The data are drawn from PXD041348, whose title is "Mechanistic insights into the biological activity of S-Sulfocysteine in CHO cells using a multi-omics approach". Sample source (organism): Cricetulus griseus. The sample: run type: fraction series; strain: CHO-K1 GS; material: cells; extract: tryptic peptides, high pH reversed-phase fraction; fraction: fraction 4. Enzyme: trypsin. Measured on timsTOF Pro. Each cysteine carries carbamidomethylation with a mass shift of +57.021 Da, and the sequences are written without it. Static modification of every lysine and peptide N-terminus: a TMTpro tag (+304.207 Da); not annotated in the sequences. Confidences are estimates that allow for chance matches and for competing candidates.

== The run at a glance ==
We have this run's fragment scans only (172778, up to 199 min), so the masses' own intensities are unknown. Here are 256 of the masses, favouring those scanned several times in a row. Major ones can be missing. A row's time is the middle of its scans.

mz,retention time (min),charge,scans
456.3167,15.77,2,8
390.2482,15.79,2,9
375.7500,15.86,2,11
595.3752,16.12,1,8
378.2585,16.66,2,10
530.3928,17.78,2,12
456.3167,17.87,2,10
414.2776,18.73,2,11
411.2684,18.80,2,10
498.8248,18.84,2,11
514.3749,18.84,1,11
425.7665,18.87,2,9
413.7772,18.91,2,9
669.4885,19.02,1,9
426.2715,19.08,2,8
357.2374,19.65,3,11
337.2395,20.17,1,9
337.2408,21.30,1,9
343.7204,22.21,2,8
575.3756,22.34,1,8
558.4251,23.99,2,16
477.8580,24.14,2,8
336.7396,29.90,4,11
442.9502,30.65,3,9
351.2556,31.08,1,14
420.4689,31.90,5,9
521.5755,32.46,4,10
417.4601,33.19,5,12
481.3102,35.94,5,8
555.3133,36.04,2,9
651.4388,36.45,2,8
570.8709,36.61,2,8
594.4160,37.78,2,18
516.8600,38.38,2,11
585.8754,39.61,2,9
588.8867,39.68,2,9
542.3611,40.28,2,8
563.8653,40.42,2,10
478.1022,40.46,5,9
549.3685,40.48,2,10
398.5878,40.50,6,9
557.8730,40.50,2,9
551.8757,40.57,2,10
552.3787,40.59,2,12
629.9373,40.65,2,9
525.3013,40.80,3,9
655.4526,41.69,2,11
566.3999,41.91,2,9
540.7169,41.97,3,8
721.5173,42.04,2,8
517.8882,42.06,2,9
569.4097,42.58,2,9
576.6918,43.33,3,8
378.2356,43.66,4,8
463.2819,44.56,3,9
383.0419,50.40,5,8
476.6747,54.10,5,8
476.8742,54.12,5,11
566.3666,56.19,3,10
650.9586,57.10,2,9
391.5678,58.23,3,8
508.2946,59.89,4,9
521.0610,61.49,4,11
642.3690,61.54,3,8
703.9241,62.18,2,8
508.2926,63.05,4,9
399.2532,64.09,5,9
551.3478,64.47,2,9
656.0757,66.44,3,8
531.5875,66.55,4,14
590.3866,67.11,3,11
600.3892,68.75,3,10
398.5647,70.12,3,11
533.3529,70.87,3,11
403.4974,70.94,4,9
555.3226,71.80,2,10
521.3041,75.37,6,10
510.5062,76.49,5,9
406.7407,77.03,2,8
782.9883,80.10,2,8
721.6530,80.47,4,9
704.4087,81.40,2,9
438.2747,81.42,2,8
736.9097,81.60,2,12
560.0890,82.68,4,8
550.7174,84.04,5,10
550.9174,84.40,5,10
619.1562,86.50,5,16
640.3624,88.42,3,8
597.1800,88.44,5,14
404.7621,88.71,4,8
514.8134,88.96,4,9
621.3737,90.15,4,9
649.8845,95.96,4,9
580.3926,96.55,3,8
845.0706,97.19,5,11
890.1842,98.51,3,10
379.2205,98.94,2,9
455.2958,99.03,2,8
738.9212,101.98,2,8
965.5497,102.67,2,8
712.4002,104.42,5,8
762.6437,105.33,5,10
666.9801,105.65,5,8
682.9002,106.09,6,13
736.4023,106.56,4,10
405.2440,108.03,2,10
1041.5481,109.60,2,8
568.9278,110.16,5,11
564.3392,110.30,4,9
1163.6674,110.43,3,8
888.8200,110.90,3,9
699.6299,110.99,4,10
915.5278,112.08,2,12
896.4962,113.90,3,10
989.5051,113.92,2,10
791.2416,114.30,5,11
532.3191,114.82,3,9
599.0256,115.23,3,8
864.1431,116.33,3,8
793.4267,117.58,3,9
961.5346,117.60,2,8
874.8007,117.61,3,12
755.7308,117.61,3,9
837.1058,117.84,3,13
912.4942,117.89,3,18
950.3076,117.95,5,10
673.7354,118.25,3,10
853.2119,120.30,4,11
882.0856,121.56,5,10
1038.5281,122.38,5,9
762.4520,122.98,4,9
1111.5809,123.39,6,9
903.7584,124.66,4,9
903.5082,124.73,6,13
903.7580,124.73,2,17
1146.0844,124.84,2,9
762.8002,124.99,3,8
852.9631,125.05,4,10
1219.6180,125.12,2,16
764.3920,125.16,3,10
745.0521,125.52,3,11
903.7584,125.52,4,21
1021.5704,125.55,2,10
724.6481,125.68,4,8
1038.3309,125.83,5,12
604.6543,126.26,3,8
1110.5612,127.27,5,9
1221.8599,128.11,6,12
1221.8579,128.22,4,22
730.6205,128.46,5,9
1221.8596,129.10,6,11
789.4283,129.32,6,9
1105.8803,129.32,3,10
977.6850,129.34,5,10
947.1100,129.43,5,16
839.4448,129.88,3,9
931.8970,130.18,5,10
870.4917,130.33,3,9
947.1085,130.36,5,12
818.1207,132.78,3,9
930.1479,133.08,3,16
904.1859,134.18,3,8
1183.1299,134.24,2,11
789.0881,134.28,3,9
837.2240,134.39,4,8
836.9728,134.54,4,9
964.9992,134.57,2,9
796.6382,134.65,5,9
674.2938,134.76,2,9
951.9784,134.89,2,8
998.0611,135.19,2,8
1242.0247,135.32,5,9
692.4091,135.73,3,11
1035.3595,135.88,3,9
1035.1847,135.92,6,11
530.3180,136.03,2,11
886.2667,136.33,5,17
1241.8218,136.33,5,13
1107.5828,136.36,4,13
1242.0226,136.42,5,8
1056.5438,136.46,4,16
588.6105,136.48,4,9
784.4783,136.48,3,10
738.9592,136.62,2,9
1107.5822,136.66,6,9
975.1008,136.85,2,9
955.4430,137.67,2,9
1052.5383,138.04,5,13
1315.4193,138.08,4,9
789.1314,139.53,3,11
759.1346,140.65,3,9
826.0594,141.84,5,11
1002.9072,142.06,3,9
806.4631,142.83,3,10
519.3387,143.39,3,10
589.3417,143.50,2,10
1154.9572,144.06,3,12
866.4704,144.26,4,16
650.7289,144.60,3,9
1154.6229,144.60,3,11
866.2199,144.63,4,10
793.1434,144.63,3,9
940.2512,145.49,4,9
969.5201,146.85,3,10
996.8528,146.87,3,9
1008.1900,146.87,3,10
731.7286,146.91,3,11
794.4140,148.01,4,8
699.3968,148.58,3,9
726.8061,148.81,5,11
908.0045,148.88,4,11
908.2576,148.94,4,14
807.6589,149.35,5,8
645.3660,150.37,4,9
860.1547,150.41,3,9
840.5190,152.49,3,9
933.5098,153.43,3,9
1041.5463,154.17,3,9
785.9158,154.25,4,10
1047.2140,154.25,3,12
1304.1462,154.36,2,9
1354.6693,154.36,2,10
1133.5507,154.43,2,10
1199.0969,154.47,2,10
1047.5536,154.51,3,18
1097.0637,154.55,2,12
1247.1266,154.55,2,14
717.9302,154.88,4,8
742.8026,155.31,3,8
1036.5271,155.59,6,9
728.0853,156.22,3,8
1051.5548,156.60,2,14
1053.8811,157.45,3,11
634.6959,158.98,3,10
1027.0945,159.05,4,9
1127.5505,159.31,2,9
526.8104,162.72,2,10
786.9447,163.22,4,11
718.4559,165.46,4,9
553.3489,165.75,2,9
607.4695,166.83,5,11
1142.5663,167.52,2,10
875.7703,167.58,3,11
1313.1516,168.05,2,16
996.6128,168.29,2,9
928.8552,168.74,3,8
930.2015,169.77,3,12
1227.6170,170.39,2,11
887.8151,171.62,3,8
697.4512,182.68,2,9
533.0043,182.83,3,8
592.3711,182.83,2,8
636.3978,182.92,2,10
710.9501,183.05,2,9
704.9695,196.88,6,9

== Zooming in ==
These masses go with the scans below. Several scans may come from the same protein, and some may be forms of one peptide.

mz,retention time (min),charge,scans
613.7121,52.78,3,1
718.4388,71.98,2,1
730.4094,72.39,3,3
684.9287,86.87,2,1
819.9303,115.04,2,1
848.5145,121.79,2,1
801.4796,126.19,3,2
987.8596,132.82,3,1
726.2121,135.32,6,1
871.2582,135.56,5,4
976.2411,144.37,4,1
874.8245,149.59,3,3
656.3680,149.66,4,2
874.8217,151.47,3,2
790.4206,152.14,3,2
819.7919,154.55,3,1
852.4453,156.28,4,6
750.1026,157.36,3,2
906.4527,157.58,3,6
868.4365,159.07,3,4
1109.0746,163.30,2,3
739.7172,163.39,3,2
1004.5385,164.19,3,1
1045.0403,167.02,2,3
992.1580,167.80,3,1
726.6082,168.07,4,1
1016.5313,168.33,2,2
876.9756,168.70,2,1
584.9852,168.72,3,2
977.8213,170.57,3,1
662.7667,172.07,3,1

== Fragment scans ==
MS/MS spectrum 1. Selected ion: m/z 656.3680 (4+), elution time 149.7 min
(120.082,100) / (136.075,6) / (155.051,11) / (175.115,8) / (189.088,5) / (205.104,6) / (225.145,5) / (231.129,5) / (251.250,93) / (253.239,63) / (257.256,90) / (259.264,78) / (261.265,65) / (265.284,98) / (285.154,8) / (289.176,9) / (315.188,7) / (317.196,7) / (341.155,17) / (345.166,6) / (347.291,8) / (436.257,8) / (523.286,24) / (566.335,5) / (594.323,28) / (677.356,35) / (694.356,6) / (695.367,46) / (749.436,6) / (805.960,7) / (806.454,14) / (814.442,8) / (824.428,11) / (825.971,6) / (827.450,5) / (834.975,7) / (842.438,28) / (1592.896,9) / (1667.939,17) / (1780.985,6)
Ion assignments: 120.08 = Imm-F, 285.15 = internal IGN, 436.26 = b1, 523.29 = b2, 594.32 = b3, 677.36 = b4-H2O, 695.37 = b4, 805.96 = y11^2, 814.44 = a5, 824.43 = b5-H2O, 842.44 = b5, 1592.90 = y11-H2O, 1667.94 = y12
Match: MSATFIGNSTAIQELFKR
Estimated probability: 0.90
Protein: a variant or close relative of Tubulin beta-5 chain (TUBB5, P69893)

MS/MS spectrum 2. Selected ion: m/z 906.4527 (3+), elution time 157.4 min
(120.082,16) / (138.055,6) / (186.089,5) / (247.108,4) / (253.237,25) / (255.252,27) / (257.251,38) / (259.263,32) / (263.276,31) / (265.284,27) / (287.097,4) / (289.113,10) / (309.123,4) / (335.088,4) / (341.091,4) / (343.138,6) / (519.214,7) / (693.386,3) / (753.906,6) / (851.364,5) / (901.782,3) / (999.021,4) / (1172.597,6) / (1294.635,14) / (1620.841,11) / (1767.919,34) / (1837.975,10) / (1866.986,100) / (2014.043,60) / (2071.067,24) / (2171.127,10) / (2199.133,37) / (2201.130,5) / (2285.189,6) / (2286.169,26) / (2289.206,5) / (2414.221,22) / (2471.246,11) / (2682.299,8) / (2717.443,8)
Ion assignments: 120.08 = Imm-F, 186.09 = internal GQ, 247.11 = y2, 287.10 = y3-NH3, 519.21 = y6, 693.39 = b4, 753.91 = b11^2, 851.36 = y9, 999.02 = b15-NH3^2, 1620.84 = b12, 1767.92 = b13, 1866.99 = b14, 2014.04 = b15, 2071.07 = b16, 2171.13 = a17, 2199.13 = b17, 2286.17 = b18, 2414.22 = b20, 2471.25 = b21
Match: SGPFGQIFRPDNFVFGQSGAGNN
Estimated probability: 0.99
Protein: Tubulin beta-5 chain (TUBB5, P69893)

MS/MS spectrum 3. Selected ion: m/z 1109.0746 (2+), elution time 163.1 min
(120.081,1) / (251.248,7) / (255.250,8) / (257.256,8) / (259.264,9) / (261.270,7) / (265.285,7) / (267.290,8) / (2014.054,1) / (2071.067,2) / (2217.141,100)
Ion assignments: 120.08 = Imm-F, 2014.05 = b15, 2071.07 = b16, 2217.14 = precursor
Match: SGPFGQIFRPDNFVFGQ
Estimated probability: 0.60
Protein: Tubulin beta-5 chain (TUBB5, P69893), if the peptide is right

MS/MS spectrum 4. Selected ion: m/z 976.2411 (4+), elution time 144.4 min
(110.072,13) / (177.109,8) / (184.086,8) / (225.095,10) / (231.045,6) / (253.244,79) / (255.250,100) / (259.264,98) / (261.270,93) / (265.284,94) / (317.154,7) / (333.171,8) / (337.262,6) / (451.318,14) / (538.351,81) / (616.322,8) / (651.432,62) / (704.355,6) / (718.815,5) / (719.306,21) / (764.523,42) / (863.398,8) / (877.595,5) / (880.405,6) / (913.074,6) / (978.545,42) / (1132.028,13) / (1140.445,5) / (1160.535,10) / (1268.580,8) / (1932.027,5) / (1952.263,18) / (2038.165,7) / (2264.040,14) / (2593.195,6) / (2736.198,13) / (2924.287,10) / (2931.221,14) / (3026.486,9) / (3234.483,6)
Ion assignments: 110.07 = Imm-H, 451.32 = y1, 538.35 = y2, 616.32 = b3, 651.43 = y3, 764.52 = y4, 863.40 = b5, 877.60 = y5, 1132.03 = b17^2, 1160.54 = b18^2, 2736.20 = b24, 2924.29 = b26, 3234.48 = b29-NH3
Match: E[Dehydrated]AESCDCLQGFQLTHSLGGGTGSGMGTLLISK
Estimated probability: 0.15
Not ruled out: EAE[Dehydrated]SCDCLQGFQLTHSLGGGTGSGMGTLLISK (0.15)
These differ only in where the modification sits.
Protein: Tubulin beta-5 chain (TUBB5, P69893), if the peptide is right

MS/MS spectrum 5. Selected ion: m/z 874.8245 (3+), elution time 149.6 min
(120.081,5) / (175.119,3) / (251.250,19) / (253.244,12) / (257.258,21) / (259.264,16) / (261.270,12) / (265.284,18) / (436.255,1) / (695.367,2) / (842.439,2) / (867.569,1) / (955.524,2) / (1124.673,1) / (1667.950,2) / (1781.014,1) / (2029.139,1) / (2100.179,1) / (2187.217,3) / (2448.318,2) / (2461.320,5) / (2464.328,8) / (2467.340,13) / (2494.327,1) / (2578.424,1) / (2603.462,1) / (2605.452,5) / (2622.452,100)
Same neutral mass as scan 1, at another charge and at about the same time. The peaks in common include scan 1's b1, b4, b5 and y12.
Ion assignments: 120.08 = Imm-F, 175.12 = y1, 436.26 = b1, 695.37 = b4, 842.44 = b5, 867.57 = y4, 955.52 = b6, 1124.67 = y6, 1667.95 = y12, 1781.01 = y13, 2029.14 = y15, 2100.18 = y16, 2187.22 = y17, 2622.45 = precursor
Match: MSATFIGNSTAIQELFKR
Estimated probability: 0.65
Not ruled out: MASTFIGNSTAIQELFKR (0.20)
More than one peptide fits the precursor and some of the fragments.
Protein: a variant or close relative of Tubulin beta-5 chain (TUBB5, P69893), if the peptide is right

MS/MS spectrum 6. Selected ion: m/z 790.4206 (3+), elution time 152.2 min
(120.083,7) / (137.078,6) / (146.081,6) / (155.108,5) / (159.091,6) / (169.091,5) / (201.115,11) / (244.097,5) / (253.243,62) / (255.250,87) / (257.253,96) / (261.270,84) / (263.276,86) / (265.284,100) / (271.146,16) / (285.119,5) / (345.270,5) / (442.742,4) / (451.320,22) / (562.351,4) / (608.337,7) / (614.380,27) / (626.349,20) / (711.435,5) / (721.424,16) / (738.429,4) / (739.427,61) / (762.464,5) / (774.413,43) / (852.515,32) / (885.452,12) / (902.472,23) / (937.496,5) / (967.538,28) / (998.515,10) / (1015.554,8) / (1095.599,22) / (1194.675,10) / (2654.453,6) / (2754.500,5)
Ion assignments: 120.08 = Imm-F, 451.32 = y1, 608.34 = b3-H2O, 614.38 = y2, 626.35 = b3, 711.44 = a4, 721.42 = b4-H2O, 739.43 = b4, 774.41 = y3, 852.52 = b5, 885.45 = y4-NH3, 902.47 = y4, 967.54 = b6, 1015.55 = y5, 1095.60 = b7, 1194.68 = b8
Match: FSSILDQVCIQCYK
Estimated probability: 0.99
Protein: RNA uridylyltransferase (Tut7, A0A9J7FPJ0)

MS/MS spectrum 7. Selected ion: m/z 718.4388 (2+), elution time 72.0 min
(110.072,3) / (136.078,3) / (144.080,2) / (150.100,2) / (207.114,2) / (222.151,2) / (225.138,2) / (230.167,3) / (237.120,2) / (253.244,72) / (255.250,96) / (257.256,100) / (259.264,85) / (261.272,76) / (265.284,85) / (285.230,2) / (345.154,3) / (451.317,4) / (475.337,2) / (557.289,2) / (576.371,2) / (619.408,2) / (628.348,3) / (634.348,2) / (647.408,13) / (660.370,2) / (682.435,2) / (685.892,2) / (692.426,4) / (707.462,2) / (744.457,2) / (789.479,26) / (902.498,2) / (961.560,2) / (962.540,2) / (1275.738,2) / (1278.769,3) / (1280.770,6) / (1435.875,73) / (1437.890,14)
Ion assignments: 451.32 = y1, 576.37 = b3, 619.41 = a4, 647.41 = b4, 692.43 = y4, 744.46 = b5, 789.48 = y5, 961.56 = y7, 1435.88 = precursor
Match: GLTAPPGSK
Estimated probability: 0.75
Protein: SH3 domain-binding glutamic acid-rich-like protein 1 (H671_xg20330, A0A061I0I3), if the peptide is right

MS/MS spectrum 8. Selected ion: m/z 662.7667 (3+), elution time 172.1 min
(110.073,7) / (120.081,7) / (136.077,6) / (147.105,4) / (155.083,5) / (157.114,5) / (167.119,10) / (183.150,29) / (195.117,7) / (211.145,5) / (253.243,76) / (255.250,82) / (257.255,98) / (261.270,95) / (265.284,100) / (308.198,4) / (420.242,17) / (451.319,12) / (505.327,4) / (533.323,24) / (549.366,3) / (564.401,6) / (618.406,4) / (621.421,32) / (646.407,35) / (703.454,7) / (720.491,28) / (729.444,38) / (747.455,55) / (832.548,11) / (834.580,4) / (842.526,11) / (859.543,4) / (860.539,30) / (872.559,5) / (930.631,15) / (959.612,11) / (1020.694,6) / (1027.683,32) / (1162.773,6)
Ion assignments: 308.20 = internal PPL, 420.24 = b1, 451.32 = y1, 505.33 = a2, 533.32 = b2, 564.40 = y2, 618.41 = a3, 621.42 = y3, 646.41 = b3, 720.49 = y4, 729.44 = b4-H2O, 747.46 = b4, 832.55 = a5, 842.53 = b5-H2O, 860.54 = b5, 930.63 = y6, 959.61 = b6, 1027.68 = y7
Match: DLLTLVPPLVGLK
Estimated probability: 0.99
Protein: Solute carrier family 41 member (Slc41a3, G3GS03)

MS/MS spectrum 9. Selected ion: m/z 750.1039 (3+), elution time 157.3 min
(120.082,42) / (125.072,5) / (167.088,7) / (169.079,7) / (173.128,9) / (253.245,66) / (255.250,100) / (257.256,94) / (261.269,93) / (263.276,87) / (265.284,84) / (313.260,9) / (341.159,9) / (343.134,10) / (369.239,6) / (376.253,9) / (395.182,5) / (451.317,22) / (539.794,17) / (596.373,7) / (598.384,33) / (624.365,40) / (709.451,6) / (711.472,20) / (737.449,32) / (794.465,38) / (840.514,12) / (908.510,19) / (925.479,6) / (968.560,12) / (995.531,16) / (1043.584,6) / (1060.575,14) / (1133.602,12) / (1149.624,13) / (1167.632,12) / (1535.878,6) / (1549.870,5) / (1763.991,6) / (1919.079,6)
Ion assignments: 120.08 = Imm-F, 376.25 = b1, 451.32 = y1, 596.37 = a3, 598.38 = y2, 624.37 = b3, 709.45 = a4, 711.47 = y3, 737.45 = b4, 794.47 = b5, 840.51 = y4, 908.51 = b6, 968.56 = y5, 995.53 = b7, 1149.62 = b9-H2O, 1167.63 = b9
Match: ATFIGNSTAIQELFK
Estimated probability: 0.99
Protein: a variant or close relative of Tubulin beta-5 chain (TUBB5, P69893)

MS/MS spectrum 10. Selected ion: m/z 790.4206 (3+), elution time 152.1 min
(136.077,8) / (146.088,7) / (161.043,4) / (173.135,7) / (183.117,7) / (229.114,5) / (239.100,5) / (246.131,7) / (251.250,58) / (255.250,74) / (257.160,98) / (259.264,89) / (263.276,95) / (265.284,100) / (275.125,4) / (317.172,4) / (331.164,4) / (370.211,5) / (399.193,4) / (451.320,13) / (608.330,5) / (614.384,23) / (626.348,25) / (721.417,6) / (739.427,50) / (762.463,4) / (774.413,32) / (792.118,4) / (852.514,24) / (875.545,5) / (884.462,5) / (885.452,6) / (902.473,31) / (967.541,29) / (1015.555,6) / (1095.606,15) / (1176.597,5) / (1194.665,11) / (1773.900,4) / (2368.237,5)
The same precursor as scan 6 and at about the same time. The peaks in common include scan 6's b6, b7, b8, y1, y2, y3, y4 and y5.
Ion assignments: 136.08 = Imm-Y, 451.32 = y1, 608.33 = b3-H2O, 614.38 = y2, 626.35 = b3, 721.42 = b4-H2O, 739.43 = b4, 774.41 = y3, 852.51 = b5, 884.46 = y4-H2O, 885.45 = y4-NH3, 902.47 = y4, 967.54 = b6, 1015.56 = y5, 1095.61 = b7, 1194.67 = b8
Match: FSSILDQVCIQCYK
Estimated probability: 0.99
Protein: RNA uridylyltransferase (Tut7, A0A9J7FPJ0)

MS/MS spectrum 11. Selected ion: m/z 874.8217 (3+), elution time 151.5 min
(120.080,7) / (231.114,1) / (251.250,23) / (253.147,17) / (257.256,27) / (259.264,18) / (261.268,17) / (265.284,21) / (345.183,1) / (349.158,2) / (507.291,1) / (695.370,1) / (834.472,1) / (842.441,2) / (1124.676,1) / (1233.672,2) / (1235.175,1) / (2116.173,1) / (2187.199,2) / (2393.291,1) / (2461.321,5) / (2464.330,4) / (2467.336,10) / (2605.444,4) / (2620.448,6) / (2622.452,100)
Ion assignments: 120.08 = Imm-F, 507.29 = b2, 695.37 = b4, 834.47 = y12^2, 842.44 = b5, 1124.68 = y6, 2116.17 = y16, 2187.20 = y17, 2622.45 = precursor
Match: MASTFIGNSTAIQELFKR
Estimated probability: 0.90
Protein: a variant or close relative of Tubulin beta-5 chain (TUBB5, P69893)

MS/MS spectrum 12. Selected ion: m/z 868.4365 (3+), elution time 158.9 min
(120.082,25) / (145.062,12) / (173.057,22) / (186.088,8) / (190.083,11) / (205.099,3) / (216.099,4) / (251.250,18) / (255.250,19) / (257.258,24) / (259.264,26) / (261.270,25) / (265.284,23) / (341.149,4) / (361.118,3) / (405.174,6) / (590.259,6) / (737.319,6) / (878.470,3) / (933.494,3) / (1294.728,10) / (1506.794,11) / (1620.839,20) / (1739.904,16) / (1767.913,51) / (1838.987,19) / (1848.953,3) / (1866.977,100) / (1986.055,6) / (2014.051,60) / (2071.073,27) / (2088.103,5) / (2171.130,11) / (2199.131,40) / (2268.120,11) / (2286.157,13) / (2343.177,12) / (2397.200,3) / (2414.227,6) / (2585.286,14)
Against scan 2, the neutral mass is about 114.05 Da lighter. Recurring here: scan 2's b12, b13, b14, b15, b16, b17, b18 and b20. Shifted by that mass: that scan's y6 to 405.17 (y5 here), y9 to 737.32 (y8 here).
Ion assignments: 120.08 = Imm-F, 145.06 = internal SG, 173.06 = y2-NH3, 186.09 = internal GQ, 190.08 = y2, 205.10 = internal FG, 216.10 = internal QS, 405.17 = y5, 590.26 = y7, 737.32 = y8, 878.47 = b6, 1294.73 = b9, 1506.79 = b11, 1620.84 = b12, 1767.91 = b13, 1838.99 = a14, 1848.95 = b14-H2O, 1866.98 = b14, 1986.06 = a15, 2014.05 = b15, 2071.07 = b16, 2171.13 = a17, 2199.13 = b17, 2268.12 = b18-H2O, 2286.16 = b18, 2343.18 = b19, 2397.20 = b20-NH3, 2414.23 = b20
Match: SGPFGQIFRPDNFVFGQSGAGN
Estimated probability: 0.99
Protein: Tubulin beta-5 chain (TUBB5, P69893)

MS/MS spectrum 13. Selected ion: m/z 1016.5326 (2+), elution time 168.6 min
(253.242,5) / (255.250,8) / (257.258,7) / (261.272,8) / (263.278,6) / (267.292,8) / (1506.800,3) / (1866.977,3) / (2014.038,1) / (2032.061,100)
Ion assignments: 1506.80 = b11, 1866.98 = b14, 2032.06 = precursor
Match: SGPFGQIFRPDNFVF
Estimated probability: 0.60
Protein: Tubulin beta-5 chain (TUBB5, P69893), if the peptide is right

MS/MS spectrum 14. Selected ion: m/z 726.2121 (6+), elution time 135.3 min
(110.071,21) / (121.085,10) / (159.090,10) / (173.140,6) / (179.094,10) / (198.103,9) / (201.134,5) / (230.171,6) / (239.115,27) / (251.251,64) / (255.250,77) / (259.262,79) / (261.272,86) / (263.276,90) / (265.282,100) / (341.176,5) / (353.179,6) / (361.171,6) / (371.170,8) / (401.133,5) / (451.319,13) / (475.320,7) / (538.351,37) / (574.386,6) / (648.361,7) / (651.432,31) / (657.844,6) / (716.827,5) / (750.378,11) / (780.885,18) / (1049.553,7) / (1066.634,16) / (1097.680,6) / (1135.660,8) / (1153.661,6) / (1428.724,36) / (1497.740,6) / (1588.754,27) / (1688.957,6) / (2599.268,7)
Ion assignments: 110.07 = Imm-H, 451.32 = y1, 538.35 = y2, 651.43 = y3, 1066.63 = b4, 1135.66 = b5-H2O, 1153.66 = b5, 1428.72 = b7, 1588.75 = b8
Match: KEAESCDCLQGFQLTHSLGGGTGSGMGTLLISK
Estimated probability: 0.60
Protein: Tubulin beta-5 chain (TUBB5, P69893), if the peptide is right

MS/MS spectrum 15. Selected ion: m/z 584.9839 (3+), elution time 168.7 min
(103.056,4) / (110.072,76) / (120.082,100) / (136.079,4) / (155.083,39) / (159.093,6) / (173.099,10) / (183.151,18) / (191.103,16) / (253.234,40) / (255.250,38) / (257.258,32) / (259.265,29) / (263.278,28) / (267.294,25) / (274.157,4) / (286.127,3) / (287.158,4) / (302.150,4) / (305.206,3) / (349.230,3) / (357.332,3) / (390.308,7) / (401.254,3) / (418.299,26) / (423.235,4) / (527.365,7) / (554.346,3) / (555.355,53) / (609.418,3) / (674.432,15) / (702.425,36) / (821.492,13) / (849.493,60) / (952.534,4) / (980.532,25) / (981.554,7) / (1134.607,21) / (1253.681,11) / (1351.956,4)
Ion assignments: 110.07 = Imm-H, 120.08 = Imm-F, 155.08 = internal PG, 191.10 = y2, 302.15 = internal PGF, 418.30 = b1, 527.37 = a2, 555.36 = b2, 674.43 = a3, 702.43 = b3, 849.49 = b4, 952.53 = a5, 980.53 = b5, 1134.61 = b7
Match: LHFFMPGFAPLTA
Estimated probability: 0.99
Protein: a variant or close relative of Tubulin beta-5 chain (TUBB5, P69893)

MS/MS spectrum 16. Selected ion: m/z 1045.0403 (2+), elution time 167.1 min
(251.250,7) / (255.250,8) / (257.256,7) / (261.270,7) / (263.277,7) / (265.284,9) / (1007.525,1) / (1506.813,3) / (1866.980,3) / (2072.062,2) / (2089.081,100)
Ion assignments: 1007.53 = b15^2, 1506.81 = b11, 1866.98 = b14, 2089.08 = precursor
Match: SGPFGQIFRPDNFVFG
Estimated probability: 0.60
Protein: Tubulin beta-5 chain (TUBB5, P69893), if the peptide is right

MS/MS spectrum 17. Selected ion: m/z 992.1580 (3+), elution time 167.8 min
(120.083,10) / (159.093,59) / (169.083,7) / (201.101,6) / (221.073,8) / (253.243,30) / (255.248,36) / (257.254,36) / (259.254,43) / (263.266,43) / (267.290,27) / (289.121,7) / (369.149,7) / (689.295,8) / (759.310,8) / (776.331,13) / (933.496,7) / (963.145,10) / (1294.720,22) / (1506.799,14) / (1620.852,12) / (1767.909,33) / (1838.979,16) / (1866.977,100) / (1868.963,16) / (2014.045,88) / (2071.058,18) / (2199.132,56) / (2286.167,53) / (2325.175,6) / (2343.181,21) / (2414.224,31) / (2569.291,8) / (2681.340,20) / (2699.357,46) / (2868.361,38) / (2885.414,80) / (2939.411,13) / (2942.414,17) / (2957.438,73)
Relative to scan 2, the neutral mass is about 257.12 Da heavier. Recurring here: scan 2's b12, b13, b14, b15, b16, b17, b18 and b20. Moved by the same mass: that scan's y6 to 776.33 (y8 here).
Ion assignments: 120.08 = Imm-F, 159.09 = Imm-W, 689.30 = y7, 759.31 = y8-NH3, 776.33 = y8, 1294.72 = b9, 1506.80 = b11, 1620.85 = b12, 1767.91 = b13, 1838.98 = a14, 1866.98 = b14, 2014.05 = b15, 2071.06 = b16, 2199.13 = b17, 2286.17 = b18, 2325.18 = b19-H2O, 2343.18 = b19, 2414.22 = b20, 2681.34 = b23-H2O, 2699.36 = b23, 2868.36 = b24-NH3, 2885.41 = b24
Match: SGPFGQIFRPDNFVFGQSGAGNNWA
Estimated probability: 0.99
Protein: Tubulin beta-5 chain (TUBB5, P69893)

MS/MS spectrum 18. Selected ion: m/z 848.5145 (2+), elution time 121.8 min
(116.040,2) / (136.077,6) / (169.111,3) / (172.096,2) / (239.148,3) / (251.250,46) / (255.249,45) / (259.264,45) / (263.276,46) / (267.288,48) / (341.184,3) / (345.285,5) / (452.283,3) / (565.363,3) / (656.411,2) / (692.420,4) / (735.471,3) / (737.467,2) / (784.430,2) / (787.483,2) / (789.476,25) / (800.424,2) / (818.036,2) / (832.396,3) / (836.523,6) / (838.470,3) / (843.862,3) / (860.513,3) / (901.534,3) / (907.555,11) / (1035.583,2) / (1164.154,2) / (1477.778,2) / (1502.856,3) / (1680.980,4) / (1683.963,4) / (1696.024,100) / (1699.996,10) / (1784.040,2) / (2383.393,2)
Ion assignments: 452.28 = b1, 565.36 = b2, 692.42 = y4, 735.47 = b4, 789.48 = y5, 836.52 = b5, 860.51 = y6, 907.56 = b6, 1696.02 = precursor
Match: FLGLTAPPGSK
Estimated probability: 0.85
Protein: SH3 domain-binding glutamic acid-rich-like protein 1 (H671_xg20330, A0A061I0I3)

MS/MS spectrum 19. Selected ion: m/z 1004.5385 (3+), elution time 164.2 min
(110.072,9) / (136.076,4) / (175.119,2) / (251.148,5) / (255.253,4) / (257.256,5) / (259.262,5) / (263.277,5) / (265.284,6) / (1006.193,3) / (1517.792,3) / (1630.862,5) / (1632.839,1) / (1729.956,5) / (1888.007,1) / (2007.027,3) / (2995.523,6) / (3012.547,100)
Ion assignments: 110.07 = Imm-H, 136.08 = Imm-Y, 175.12 = y1, 1517.79 = b11, 1630.86 = b12, 1729.96 = b13
Match: LTTPTYGDLNHLVSLTM[Oxidation]SGITTSLR
Estimated probability: 0.60
Protein: a variant or close relative of Tubulin beta-5 chain (TUBB5, P69893), if the peptide is right

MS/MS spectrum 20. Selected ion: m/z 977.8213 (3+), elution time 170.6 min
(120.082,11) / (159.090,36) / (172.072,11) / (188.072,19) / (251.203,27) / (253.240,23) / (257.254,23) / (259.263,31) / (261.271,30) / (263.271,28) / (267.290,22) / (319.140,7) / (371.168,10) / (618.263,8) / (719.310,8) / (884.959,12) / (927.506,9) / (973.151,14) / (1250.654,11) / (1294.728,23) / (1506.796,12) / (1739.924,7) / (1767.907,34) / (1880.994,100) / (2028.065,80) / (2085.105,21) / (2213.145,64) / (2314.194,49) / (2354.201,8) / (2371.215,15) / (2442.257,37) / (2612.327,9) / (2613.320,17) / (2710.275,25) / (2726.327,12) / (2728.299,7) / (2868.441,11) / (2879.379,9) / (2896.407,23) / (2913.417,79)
Ion assignments: 120.08 = Imm-F, 159.09 = Imm-W, 172.07 = internal GN, 319.14 = y2, 618.26 = y6, 719.31 = y7, 1294.73 = b9, 1506.80 = b11, 1739.92 = a13, 1767.91 = b13, 1880.99 = b14, 2028.07 = b15, 2085.11 = b16, 2213.15 = b17, 2314.19 = b18, 2354.20 = b19-NH3, 2371.22 = b19, 2442.26 = b20, 2613.32 = b22
Match: SGPFGQLFRPDNFIFGQTGAGNNW
Estimated probability: 0.90
Protein: a variant or close relative of Tubulin beta-5 chain (TUBB5, P69893)

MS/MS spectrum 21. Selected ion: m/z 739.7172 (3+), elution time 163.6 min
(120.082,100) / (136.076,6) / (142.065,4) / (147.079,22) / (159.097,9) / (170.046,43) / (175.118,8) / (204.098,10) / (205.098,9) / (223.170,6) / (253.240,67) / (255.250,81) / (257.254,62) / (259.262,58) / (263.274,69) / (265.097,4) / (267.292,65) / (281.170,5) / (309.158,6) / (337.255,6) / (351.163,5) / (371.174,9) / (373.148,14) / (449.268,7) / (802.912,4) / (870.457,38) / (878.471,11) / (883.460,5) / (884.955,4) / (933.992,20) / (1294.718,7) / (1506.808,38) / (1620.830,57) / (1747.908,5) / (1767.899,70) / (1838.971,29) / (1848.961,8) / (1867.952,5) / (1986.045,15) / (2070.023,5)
Compared with scan 12, this peptide measures about 386.16 Da lighter. The peaks in common include scan 12's b6, b9, b11, b12 and b13. Shifted by that mass: scan 12's y7 to 204.10 (y2 here), y8 to 351.16 (y3 here).
Ion assignments: 120.08 = Imm-F, 147.08 = y1, 204.10 = y2, 351.16 = y3, 449.27 = b2, 878.47 = b6, 884.96 = y15^2, 933.99 = b14^2, 1294.72 = b9, 1506.81 = b11, 1620.83 = b12, 1767.90 = b13, 1848.96 = b14-H2O
Match: SGPFGQIFRPDNFVFGQ
Estimated probability: 0.99
Protein: Tubulin beta-5 chain (TUBB5, P69893)

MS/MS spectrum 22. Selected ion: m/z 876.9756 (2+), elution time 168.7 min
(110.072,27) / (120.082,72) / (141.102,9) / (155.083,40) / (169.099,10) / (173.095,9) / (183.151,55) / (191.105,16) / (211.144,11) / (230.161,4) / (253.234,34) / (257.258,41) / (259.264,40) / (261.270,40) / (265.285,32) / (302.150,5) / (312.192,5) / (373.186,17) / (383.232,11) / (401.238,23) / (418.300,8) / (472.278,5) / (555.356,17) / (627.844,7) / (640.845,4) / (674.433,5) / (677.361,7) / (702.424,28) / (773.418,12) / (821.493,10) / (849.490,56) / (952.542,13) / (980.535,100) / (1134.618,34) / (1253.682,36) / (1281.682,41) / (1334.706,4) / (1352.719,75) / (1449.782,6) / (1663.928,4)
Same neutral mass as scan 15, at another charge and at about the same time. The peaks in common include scan 15's b1, b2, b3, b4, b5, b7 and y2.
Ion assignments: 110.07 = Imm-H, 120.08 = Imm-F, 141.10 = internal AP-CO, 155.08 = internal PG, 169.10 = internal AP, 173.10 = y2-H2O, 183.15 = internal PL-CO, 191.11 = y2, 211.14 = internal PL, 302.15 = internal PGF, 312.19 = internal PLT, 373.19 = internal PGFA, 383.23 = y4-H2O, 401.24 = y4, 418.30 = b1, 472.28 = y5, 555.36 = b2, 674.43 = a3, 702.42 = b3, 773.42 = y8, 849.49 = b4, 952.54 = a5, 980.54 = b5, 1134.62 = b7, 1253.68 = a8, 1281.68 = b8, 1334.71 = b9-H2O, 1352.72 = b9, 1449.78 = b10, 1663.93 = b12
Match: LHFFMPGFAPLTA
Estimated probability: 0.99
Protein: a variant or close relative of Tubulin beta-5 chain (TUBB5, P69893)

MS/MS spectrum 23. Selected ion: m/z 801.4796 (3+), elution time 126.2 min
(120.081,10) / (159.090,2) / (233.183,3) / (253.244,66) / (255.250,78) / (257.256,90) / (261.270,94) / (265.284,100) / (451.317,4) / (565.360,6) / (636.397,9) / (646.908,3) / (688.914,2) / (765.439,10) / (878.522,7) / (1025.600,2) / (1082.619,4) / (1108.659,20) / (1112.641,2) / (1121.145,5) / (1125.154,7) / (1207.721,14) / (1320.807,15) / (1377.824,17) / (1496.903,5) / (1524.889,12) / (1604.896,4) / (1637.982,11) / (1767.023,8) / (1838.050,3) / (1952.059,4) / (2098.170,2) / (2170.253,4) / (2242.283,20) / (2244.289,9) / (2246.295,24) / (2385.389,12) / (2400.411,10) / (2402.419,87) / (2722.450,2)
Ion assignments: 120.08 = Imm-F, 451.32 = y1, 565.36 = y2, 636.40 = y3, 765.44 = y4, 878.52 = y5, 1025.60 = y6, 1082.62 = y7, 1108.66 = b4, 1207.72 = b5, 1320.81 = b6, 1377.82 = b7, 1496.90 = a8, 1524.89 = b8, 1637.98 = b9, 1767.02 = b10, 1838.05 = b11, 2402.42 = precursor
Match: KQQDVLGFLEANK
Estimated probability: 0.99
Protein: SH3 domain-binding glutamic acid-rich-like protein 1 (H671_xg20330, A0A061I0I3)

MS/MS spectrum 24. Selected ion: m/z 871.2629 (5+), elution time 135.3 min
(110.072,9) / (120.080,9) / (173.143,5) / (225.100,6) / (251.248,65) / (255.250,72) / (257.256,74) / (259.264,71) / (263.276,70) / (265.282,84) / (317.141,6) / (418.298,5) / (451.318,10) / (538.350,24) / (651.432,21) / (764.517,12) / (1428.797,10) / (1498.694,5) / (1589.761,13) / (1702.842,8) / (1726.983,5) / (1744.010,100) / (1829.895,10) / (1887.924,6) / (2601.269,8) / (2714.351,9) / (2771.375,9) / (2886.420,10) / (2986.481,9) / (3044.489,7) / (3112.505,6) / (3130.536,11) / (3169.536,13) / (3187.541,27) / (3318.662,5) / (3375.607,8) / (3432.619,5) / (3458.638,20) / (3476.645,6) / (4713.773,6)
Ion assignments: 110.07 = Imm-H, 120.08 = Imm-F, 451.32 = y1, 538.35 = y2, 651.43 = y3, 764.52 = y4, 1829.90 = b10, 3112.51 = b24-NH3, 3458.64 = b28-NH3
Match: KEAESCDCLQGFQLTHSLGGGTGSGMGTLLISK
Estimated probability: 0.60
Protein: Tubulin beta-5 chain (TUBB5, P69893), if the peptide is right

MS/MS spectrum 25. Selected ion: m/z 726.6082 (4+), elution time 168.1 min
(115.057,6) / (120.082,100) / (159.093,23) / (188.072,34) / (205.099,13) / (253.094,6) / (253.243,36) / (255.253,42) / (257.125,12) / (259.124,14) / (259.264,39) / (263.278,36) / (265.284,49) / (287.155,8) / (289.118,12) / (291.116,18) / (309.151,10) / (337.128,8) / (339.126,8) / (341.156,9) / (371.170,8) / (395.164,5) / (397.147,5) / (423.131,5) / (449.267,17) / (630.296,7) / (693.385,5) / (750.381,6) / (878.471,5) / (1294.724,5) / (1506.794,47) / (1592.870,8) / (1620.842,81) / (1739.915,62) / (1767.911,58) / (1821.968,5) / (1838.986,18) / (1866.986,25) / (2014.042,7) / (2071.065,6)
Against scan 17, the neutral mass is about 71.05 Da lighter. Recurring here: scan 17's b9, b11, b12, b13, b14, b15 and b16.
Ion assignments: 120.08 = Imm-F, 159.09 = Imm-W, 205.10 = y1, 449.27 = b2, 693.39 = b4, 878.47 = b6, 1294.72 = b9, 1506.79 = b11, 1620.84 = b12, 1739.92 = a13, 1767.91 = b13, 1838.99 = a14, 1866.99 = b14, 2014.04 = b15, 2071.07 = b16
Match: SGPFGQIFRPDNFVFGQSGAGNNW
Estimated probability: 0.90
Protein: Tubulin beta-5 chain (TUBB5, P69893)

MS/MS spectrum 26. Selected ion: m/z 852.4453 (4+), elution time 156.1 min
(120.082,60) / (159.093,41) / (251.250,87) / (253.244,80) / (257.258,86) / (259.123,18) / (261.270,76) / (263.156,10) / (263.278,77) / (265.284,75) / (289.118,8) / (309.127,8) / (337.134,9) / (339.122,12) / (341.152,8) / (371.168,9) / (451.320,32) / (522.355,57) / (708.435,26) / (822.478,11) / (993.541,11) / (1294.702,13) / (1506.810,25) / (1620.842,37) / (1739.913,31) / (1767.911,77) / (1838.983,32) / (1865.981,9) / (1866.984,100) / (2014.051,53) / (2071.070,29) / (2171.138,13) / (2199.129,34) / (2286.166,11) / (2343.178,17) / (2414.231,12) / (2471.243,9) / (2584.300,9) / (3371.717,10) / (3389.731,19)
Relative to scan 17, this peptide measures about 432.30 Da heavier. The peaks in common include scan 17's b13, b14, b15, b16, b17, b18, b19 and b20.
Ion assignments: 120.08 = Imm-F, 159.09 = Imm-W, 451.32 = y1, 522.36 = y2, 708.44 = y3, 822.48 = y4, 993.54 = y6, 1506.81 = b11, 1620.84 = b12, 1739.91 = a13, 1767.91 = b13, 1838.98 = a14, 1866.98 = b14, 2014.05 = b15, 2071.07 = b16, 2171.14 = a17, 2199.13 = b17, 2286.17 = b18, 2343.18 = b19, 2414.23 = b20, 2471.24 = b21
Match: SGPFGQIFRPDNFVFGQSGAGNNWAK
Estimated probability: 0.99
Protein: Tubulin beta-5 chain (TUBB5, P69893)

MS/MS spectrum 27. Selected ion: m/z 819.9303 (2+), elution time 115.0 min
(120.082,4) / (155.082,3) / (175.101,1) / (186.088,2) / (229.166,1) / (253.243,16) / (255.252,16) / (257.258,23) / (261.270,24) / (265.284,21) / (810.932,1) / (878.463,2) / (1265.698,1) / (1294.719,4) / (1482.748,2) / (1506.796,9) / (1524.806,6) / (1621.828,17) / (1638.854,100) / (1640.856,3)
Ion assignments: 120.08 = Imm-F, 810.93 = precursor-H2O^2, 878.46 = b6, 1294.72 = b9, 1506.80 = b11, 1638.85 = precursor
Match: SGPFGQIFRPDN
Estimated probability: 0.40
Not ruled out: SGPFGQLFRPDN (0.40)
These differ only by I and L, which have the same mass.
Protein: Tubulin beta-5 chain (TUBB5, P69893), if the peptide is right

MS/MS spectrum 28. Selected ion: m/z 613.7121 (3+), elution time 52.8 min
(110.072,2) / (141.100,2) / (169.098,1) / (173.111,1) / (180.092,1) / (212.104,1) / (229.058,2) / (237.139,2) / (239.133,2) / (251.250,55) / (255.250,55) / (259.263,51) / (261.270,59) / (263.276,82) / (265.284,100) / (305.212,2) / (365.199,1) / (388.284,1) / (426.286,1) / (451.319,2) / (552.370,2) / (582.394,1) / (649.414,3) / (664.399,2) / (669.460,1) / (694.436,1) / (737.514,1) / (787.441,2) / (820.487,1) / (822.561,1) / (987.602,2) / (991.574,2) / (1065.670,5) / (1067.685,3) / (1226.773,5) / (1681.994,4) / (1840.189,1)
Ion assignments: 305.21 = cleaved tag, 426.29 = b2^2, 451.32 = y1, 552.37 = y2, 649.41 = y3, 737.51 = b1, 820.49 = y5
Match: KNPAGNPTK
Estimated probability: 0.90
Protein: Poliovirus receptor isoform X2 (LOC100774974, A0A9J7JY11)

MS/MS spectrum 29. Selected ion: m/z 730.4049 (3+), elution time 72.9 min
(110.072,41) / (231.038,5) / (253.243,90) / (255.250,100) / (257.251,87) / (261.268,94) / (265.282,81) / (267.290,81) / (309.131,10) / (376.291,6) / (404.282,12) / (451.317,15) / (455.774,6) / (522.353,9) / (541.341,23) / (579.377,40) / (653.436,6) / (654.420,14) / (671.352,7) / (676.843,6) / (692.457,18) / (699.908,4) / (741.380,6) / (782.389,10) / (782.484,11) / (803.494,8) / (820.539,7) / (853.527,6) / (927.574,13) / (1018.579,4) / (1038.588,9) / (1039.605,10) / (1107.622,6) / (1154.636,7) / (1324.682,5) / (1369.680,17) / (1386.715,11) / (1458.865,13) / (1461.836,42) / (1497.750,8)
Ion assignments: 110.07 = Imm-H, 376.29 = a1, 404.28 = b1, 451.32 = y1, 455.77 = b6^2, 522.35 = y2, 541.34 = b2, 579.38 = y3, 654.42 = b3, 676.84 = b10-NH3^2, 692.46 = y4, 782.48 = b4, 803.49 = y5-NH3, 853.53 = b5, 1038.59 = b7, 1369.68 = b10, 1497.75 = b11
Match: VHIQAGQCGNQIGAK
Estimated probability: 0.50
Not ruled out: VHLQAGQCGNQIGAK (0.50)
These differ only by I and L, which have the same mass.
Protein: Tubulin beta-5 chain (TUBB5, P69893)

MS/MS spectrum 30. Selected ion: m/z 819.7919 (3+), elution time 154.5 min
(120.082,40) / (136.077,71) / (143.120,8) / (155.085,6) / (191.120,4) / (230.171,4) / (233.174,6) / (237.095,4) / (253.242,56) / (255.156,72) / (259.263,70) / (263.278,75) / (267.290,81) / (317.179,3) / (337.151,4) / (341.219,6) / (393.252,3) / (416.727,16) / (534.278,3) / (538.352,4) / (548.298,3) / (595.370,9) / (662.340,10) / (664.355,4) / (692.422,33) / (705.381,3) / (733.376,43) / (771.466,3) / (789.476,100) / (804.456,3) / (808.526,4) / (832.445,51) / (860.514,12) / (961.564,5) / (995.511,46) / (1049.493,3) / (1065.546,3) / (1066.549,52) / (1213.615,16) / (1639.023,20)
Relative to scan 18, this peptide measures about 761.34 Da heavier. Recurring here: that scan's y4, y5 and y6. Shifted by that mass: scan 18's b1 to 1213.62 (b8 here).
Ion assignments: 120.08 = Imm-F, 136.08 = Imm-Y, 538.35 = y2, 548.30 = b2, 595.37 = y3, 662.34 = b3, 692.42 = y4, 705.38 = a4, 733.38 = b4, 771.47 = y5-H2O, 789.48 = y5, 804.46 = y13-H2O^2, 832.45 = b5, 860.51 = y6, 961.56 = y7, 995.51 = b6, 1066.55 = b7, 1213.62 = b8
Match: ENNAVYAFLGLTAPPGSK
Estimated probability: 0.99
Protein: SH3 domain-binding glutamic acid-rich-like protein 1 (H671_xg20330, A0A061I0I3)

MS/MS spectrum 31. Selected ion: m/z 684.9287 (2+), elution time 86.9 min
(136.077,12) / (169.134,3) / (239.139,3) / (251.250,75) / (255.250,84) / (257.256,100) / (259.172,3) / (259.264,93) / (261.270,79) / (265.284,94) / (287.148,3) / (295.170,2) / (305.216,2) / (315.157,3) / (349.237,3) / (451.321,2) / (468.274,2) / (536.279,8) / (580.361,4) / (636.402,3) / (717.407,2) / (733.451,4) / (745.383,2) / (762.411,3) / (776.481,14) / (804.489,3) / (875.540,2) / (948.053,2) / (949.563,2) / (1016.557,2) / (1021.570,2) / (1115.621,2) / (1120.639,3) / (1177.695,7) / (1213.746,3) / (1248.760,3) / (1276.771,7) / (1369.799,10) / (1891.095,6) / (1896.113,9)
Ion assignments: 305.22 = cleaved tag, 451.32 = y1, 636.40 = b3, 733.45 = b4, 804.49 = y5
Match: FIAPGQK
Estimated probability: 0.90
Protein: Putative asparaginyl-tRNA synthetase, mitochondrial (I79_020912, G3IB94)

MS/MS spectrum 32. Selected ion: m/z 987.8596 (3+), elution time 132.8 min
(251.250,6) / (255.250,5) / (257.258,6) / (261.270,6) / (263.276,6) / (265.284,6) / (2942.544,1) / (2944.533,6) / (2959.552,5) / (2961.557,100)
Ion assignments: 2961.56 = precursor
Match: QIFRPDNFVFGQSGAGNNWAK
Estimated probability: 0.60
Protein: Tubulin beta-5 chain (TUBB5, P69893), if the peptide is right

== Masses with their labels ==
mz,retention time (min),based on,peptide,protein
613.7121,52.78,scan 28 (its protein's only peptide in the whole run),KNPAGNPTK,Poliovirus receptor isoform X2 (A0A9J7JY11) (rests on one peptide)
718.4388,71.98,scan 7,GLTAPPGSK (uncertain),"SH3 domain-binding glutamic acid-rich-like protein 1 (A0A061I0I3), if the peptide is right"
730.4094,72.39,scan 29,VHIQAGQCGNQIGAK (I or L uncertain),TUBB5
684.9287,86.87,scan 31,FIAPGQK,"Putative asparaginyl-tRNA synthetase, mitochondrial (G3IB94)"
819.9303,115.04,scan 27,SGPFGQIFRPDN (only a guess),"TUBB5, if the peptide is right"
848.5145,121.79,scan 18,FLGLTAPPGSK,SH3 domain-binding glutamic acid-rich-like protein 1 (A0A061I0I3)
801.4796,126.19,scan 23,KQQDVLGFLEANK,SH3 domain-binding glutamic acid-rich-like protein 1 (A0A061I0I3)
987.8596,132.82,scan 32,QIFRPDNFVFGQSGAGNNWAK (uncertain),"TUBB5, if the peptide is right"
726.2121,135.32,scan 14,KEAESCDCLQGFQLTHSLGGGTGSGMGTLLISK (uncertain),"TUBB5, if the peptide is right"
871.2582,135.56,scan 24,KEAESCDCLQGFQLTHSLGGGTGSGMGTLLISK (uncertain),"TUBB5, if the peptide is right"
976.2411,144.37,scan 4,E[Dehydrated]AESCDCLQGFQLTHSLGGGTGSGMGTLLISK (only a guess),"TUBB5, if the peptide is right"
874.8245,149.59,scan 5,MSATFIGNSTAIQELFKR (uncertain),"a variant or close relative of TUBB5, if the peptide is right"
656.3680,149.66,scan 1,MSATFIGNSTAIQELFKR,a variant or close relative of TUBB5
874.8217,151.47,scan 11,MASTFIGNSTAIQELFKR,a variant or close relative of TUBB5
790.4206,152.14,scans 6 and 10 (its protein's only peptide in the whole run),FSSILDQVCIQCYK,Tut7 (rests on one peptide)
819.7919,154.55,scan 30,ENNAVYAFLGLTAPPGSK,SH3 domain-binding glutamic acid-rich-like protein 1 (A0A061I0I3)
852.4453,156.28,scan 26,SGPFGQIFRPDNFVFGQSGAGNNWAK,TUBB5
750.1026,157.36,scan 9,ATFIGNSTAIQELFK,a variant or close relative of TUBB5
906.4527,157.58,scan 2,SGPFGQIFRPDNFVFGQSGAGNN,TUBB5
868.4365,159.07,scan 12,SGPFGQIFRPDNFVFGQSGAGN,TUBB5
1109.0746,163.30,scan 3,SGPFGQIFRPDNFVFGQ (uncertain),"TUBB5, if the peptide is right"
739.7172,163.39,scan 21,SGPFGQIFRPDNFVFGQ,TUBB5
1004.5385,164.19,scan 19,LTTPTYGDLNHLVSLTM[Oxidation]SGITTSLR (uncertain),"a variant or close relative of TUBB5, if the peptide is right"
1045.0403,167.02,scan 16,SGPFGQIFRPDNFVFG (uncertain),"TUBB5, if the peptide is right"
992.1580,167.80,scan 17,SGPFGQIFRPDNFVFGQSGAGNNWA,TUBB5
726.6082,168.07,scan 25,SGPFGQIFRPDNFVFGQSGAGNNW,TUBB5
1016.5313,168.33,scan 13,SGPFGQIFRPDNFVF (uncertain),"TUBB5, if the peptide is right"
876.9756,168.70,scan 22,LHFFMPGFAPLTA,a variant or close relative of TUBB5
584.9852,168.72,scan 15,LHFFMPGFAPLTA,a variant or close relative of TUBB5
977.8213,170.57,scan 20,SGPFGQLFRPDNFIFGQTGAGNNW,a variant or close relative of TUBB5
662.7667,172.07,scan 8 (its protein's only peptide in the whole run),DLLTLVPPLVGLK,Slc41a3 (rests on one peptide)

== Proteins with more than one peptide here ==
- Scans 1, 2, 9, 11, 12, 15, 17, 20, 21, 22, 25, 26 and 29: 12 peptides of Tubulin beta-5 chain (TUBB5, P69893) or of its close relatives. Scans 3, 4, 5, 13, 14, 16, 19, 24, 27 and 32 may belong here too.
- Scans 18, 23 and 30: 3 peptides of SH3 domain-binding glutamic acid-rich-like protein 1 (H671_xg20330, A0A061I0I3). These scans cover residues 44-56 and 112-129 of its 153 residues. Scan 7 may belong here too.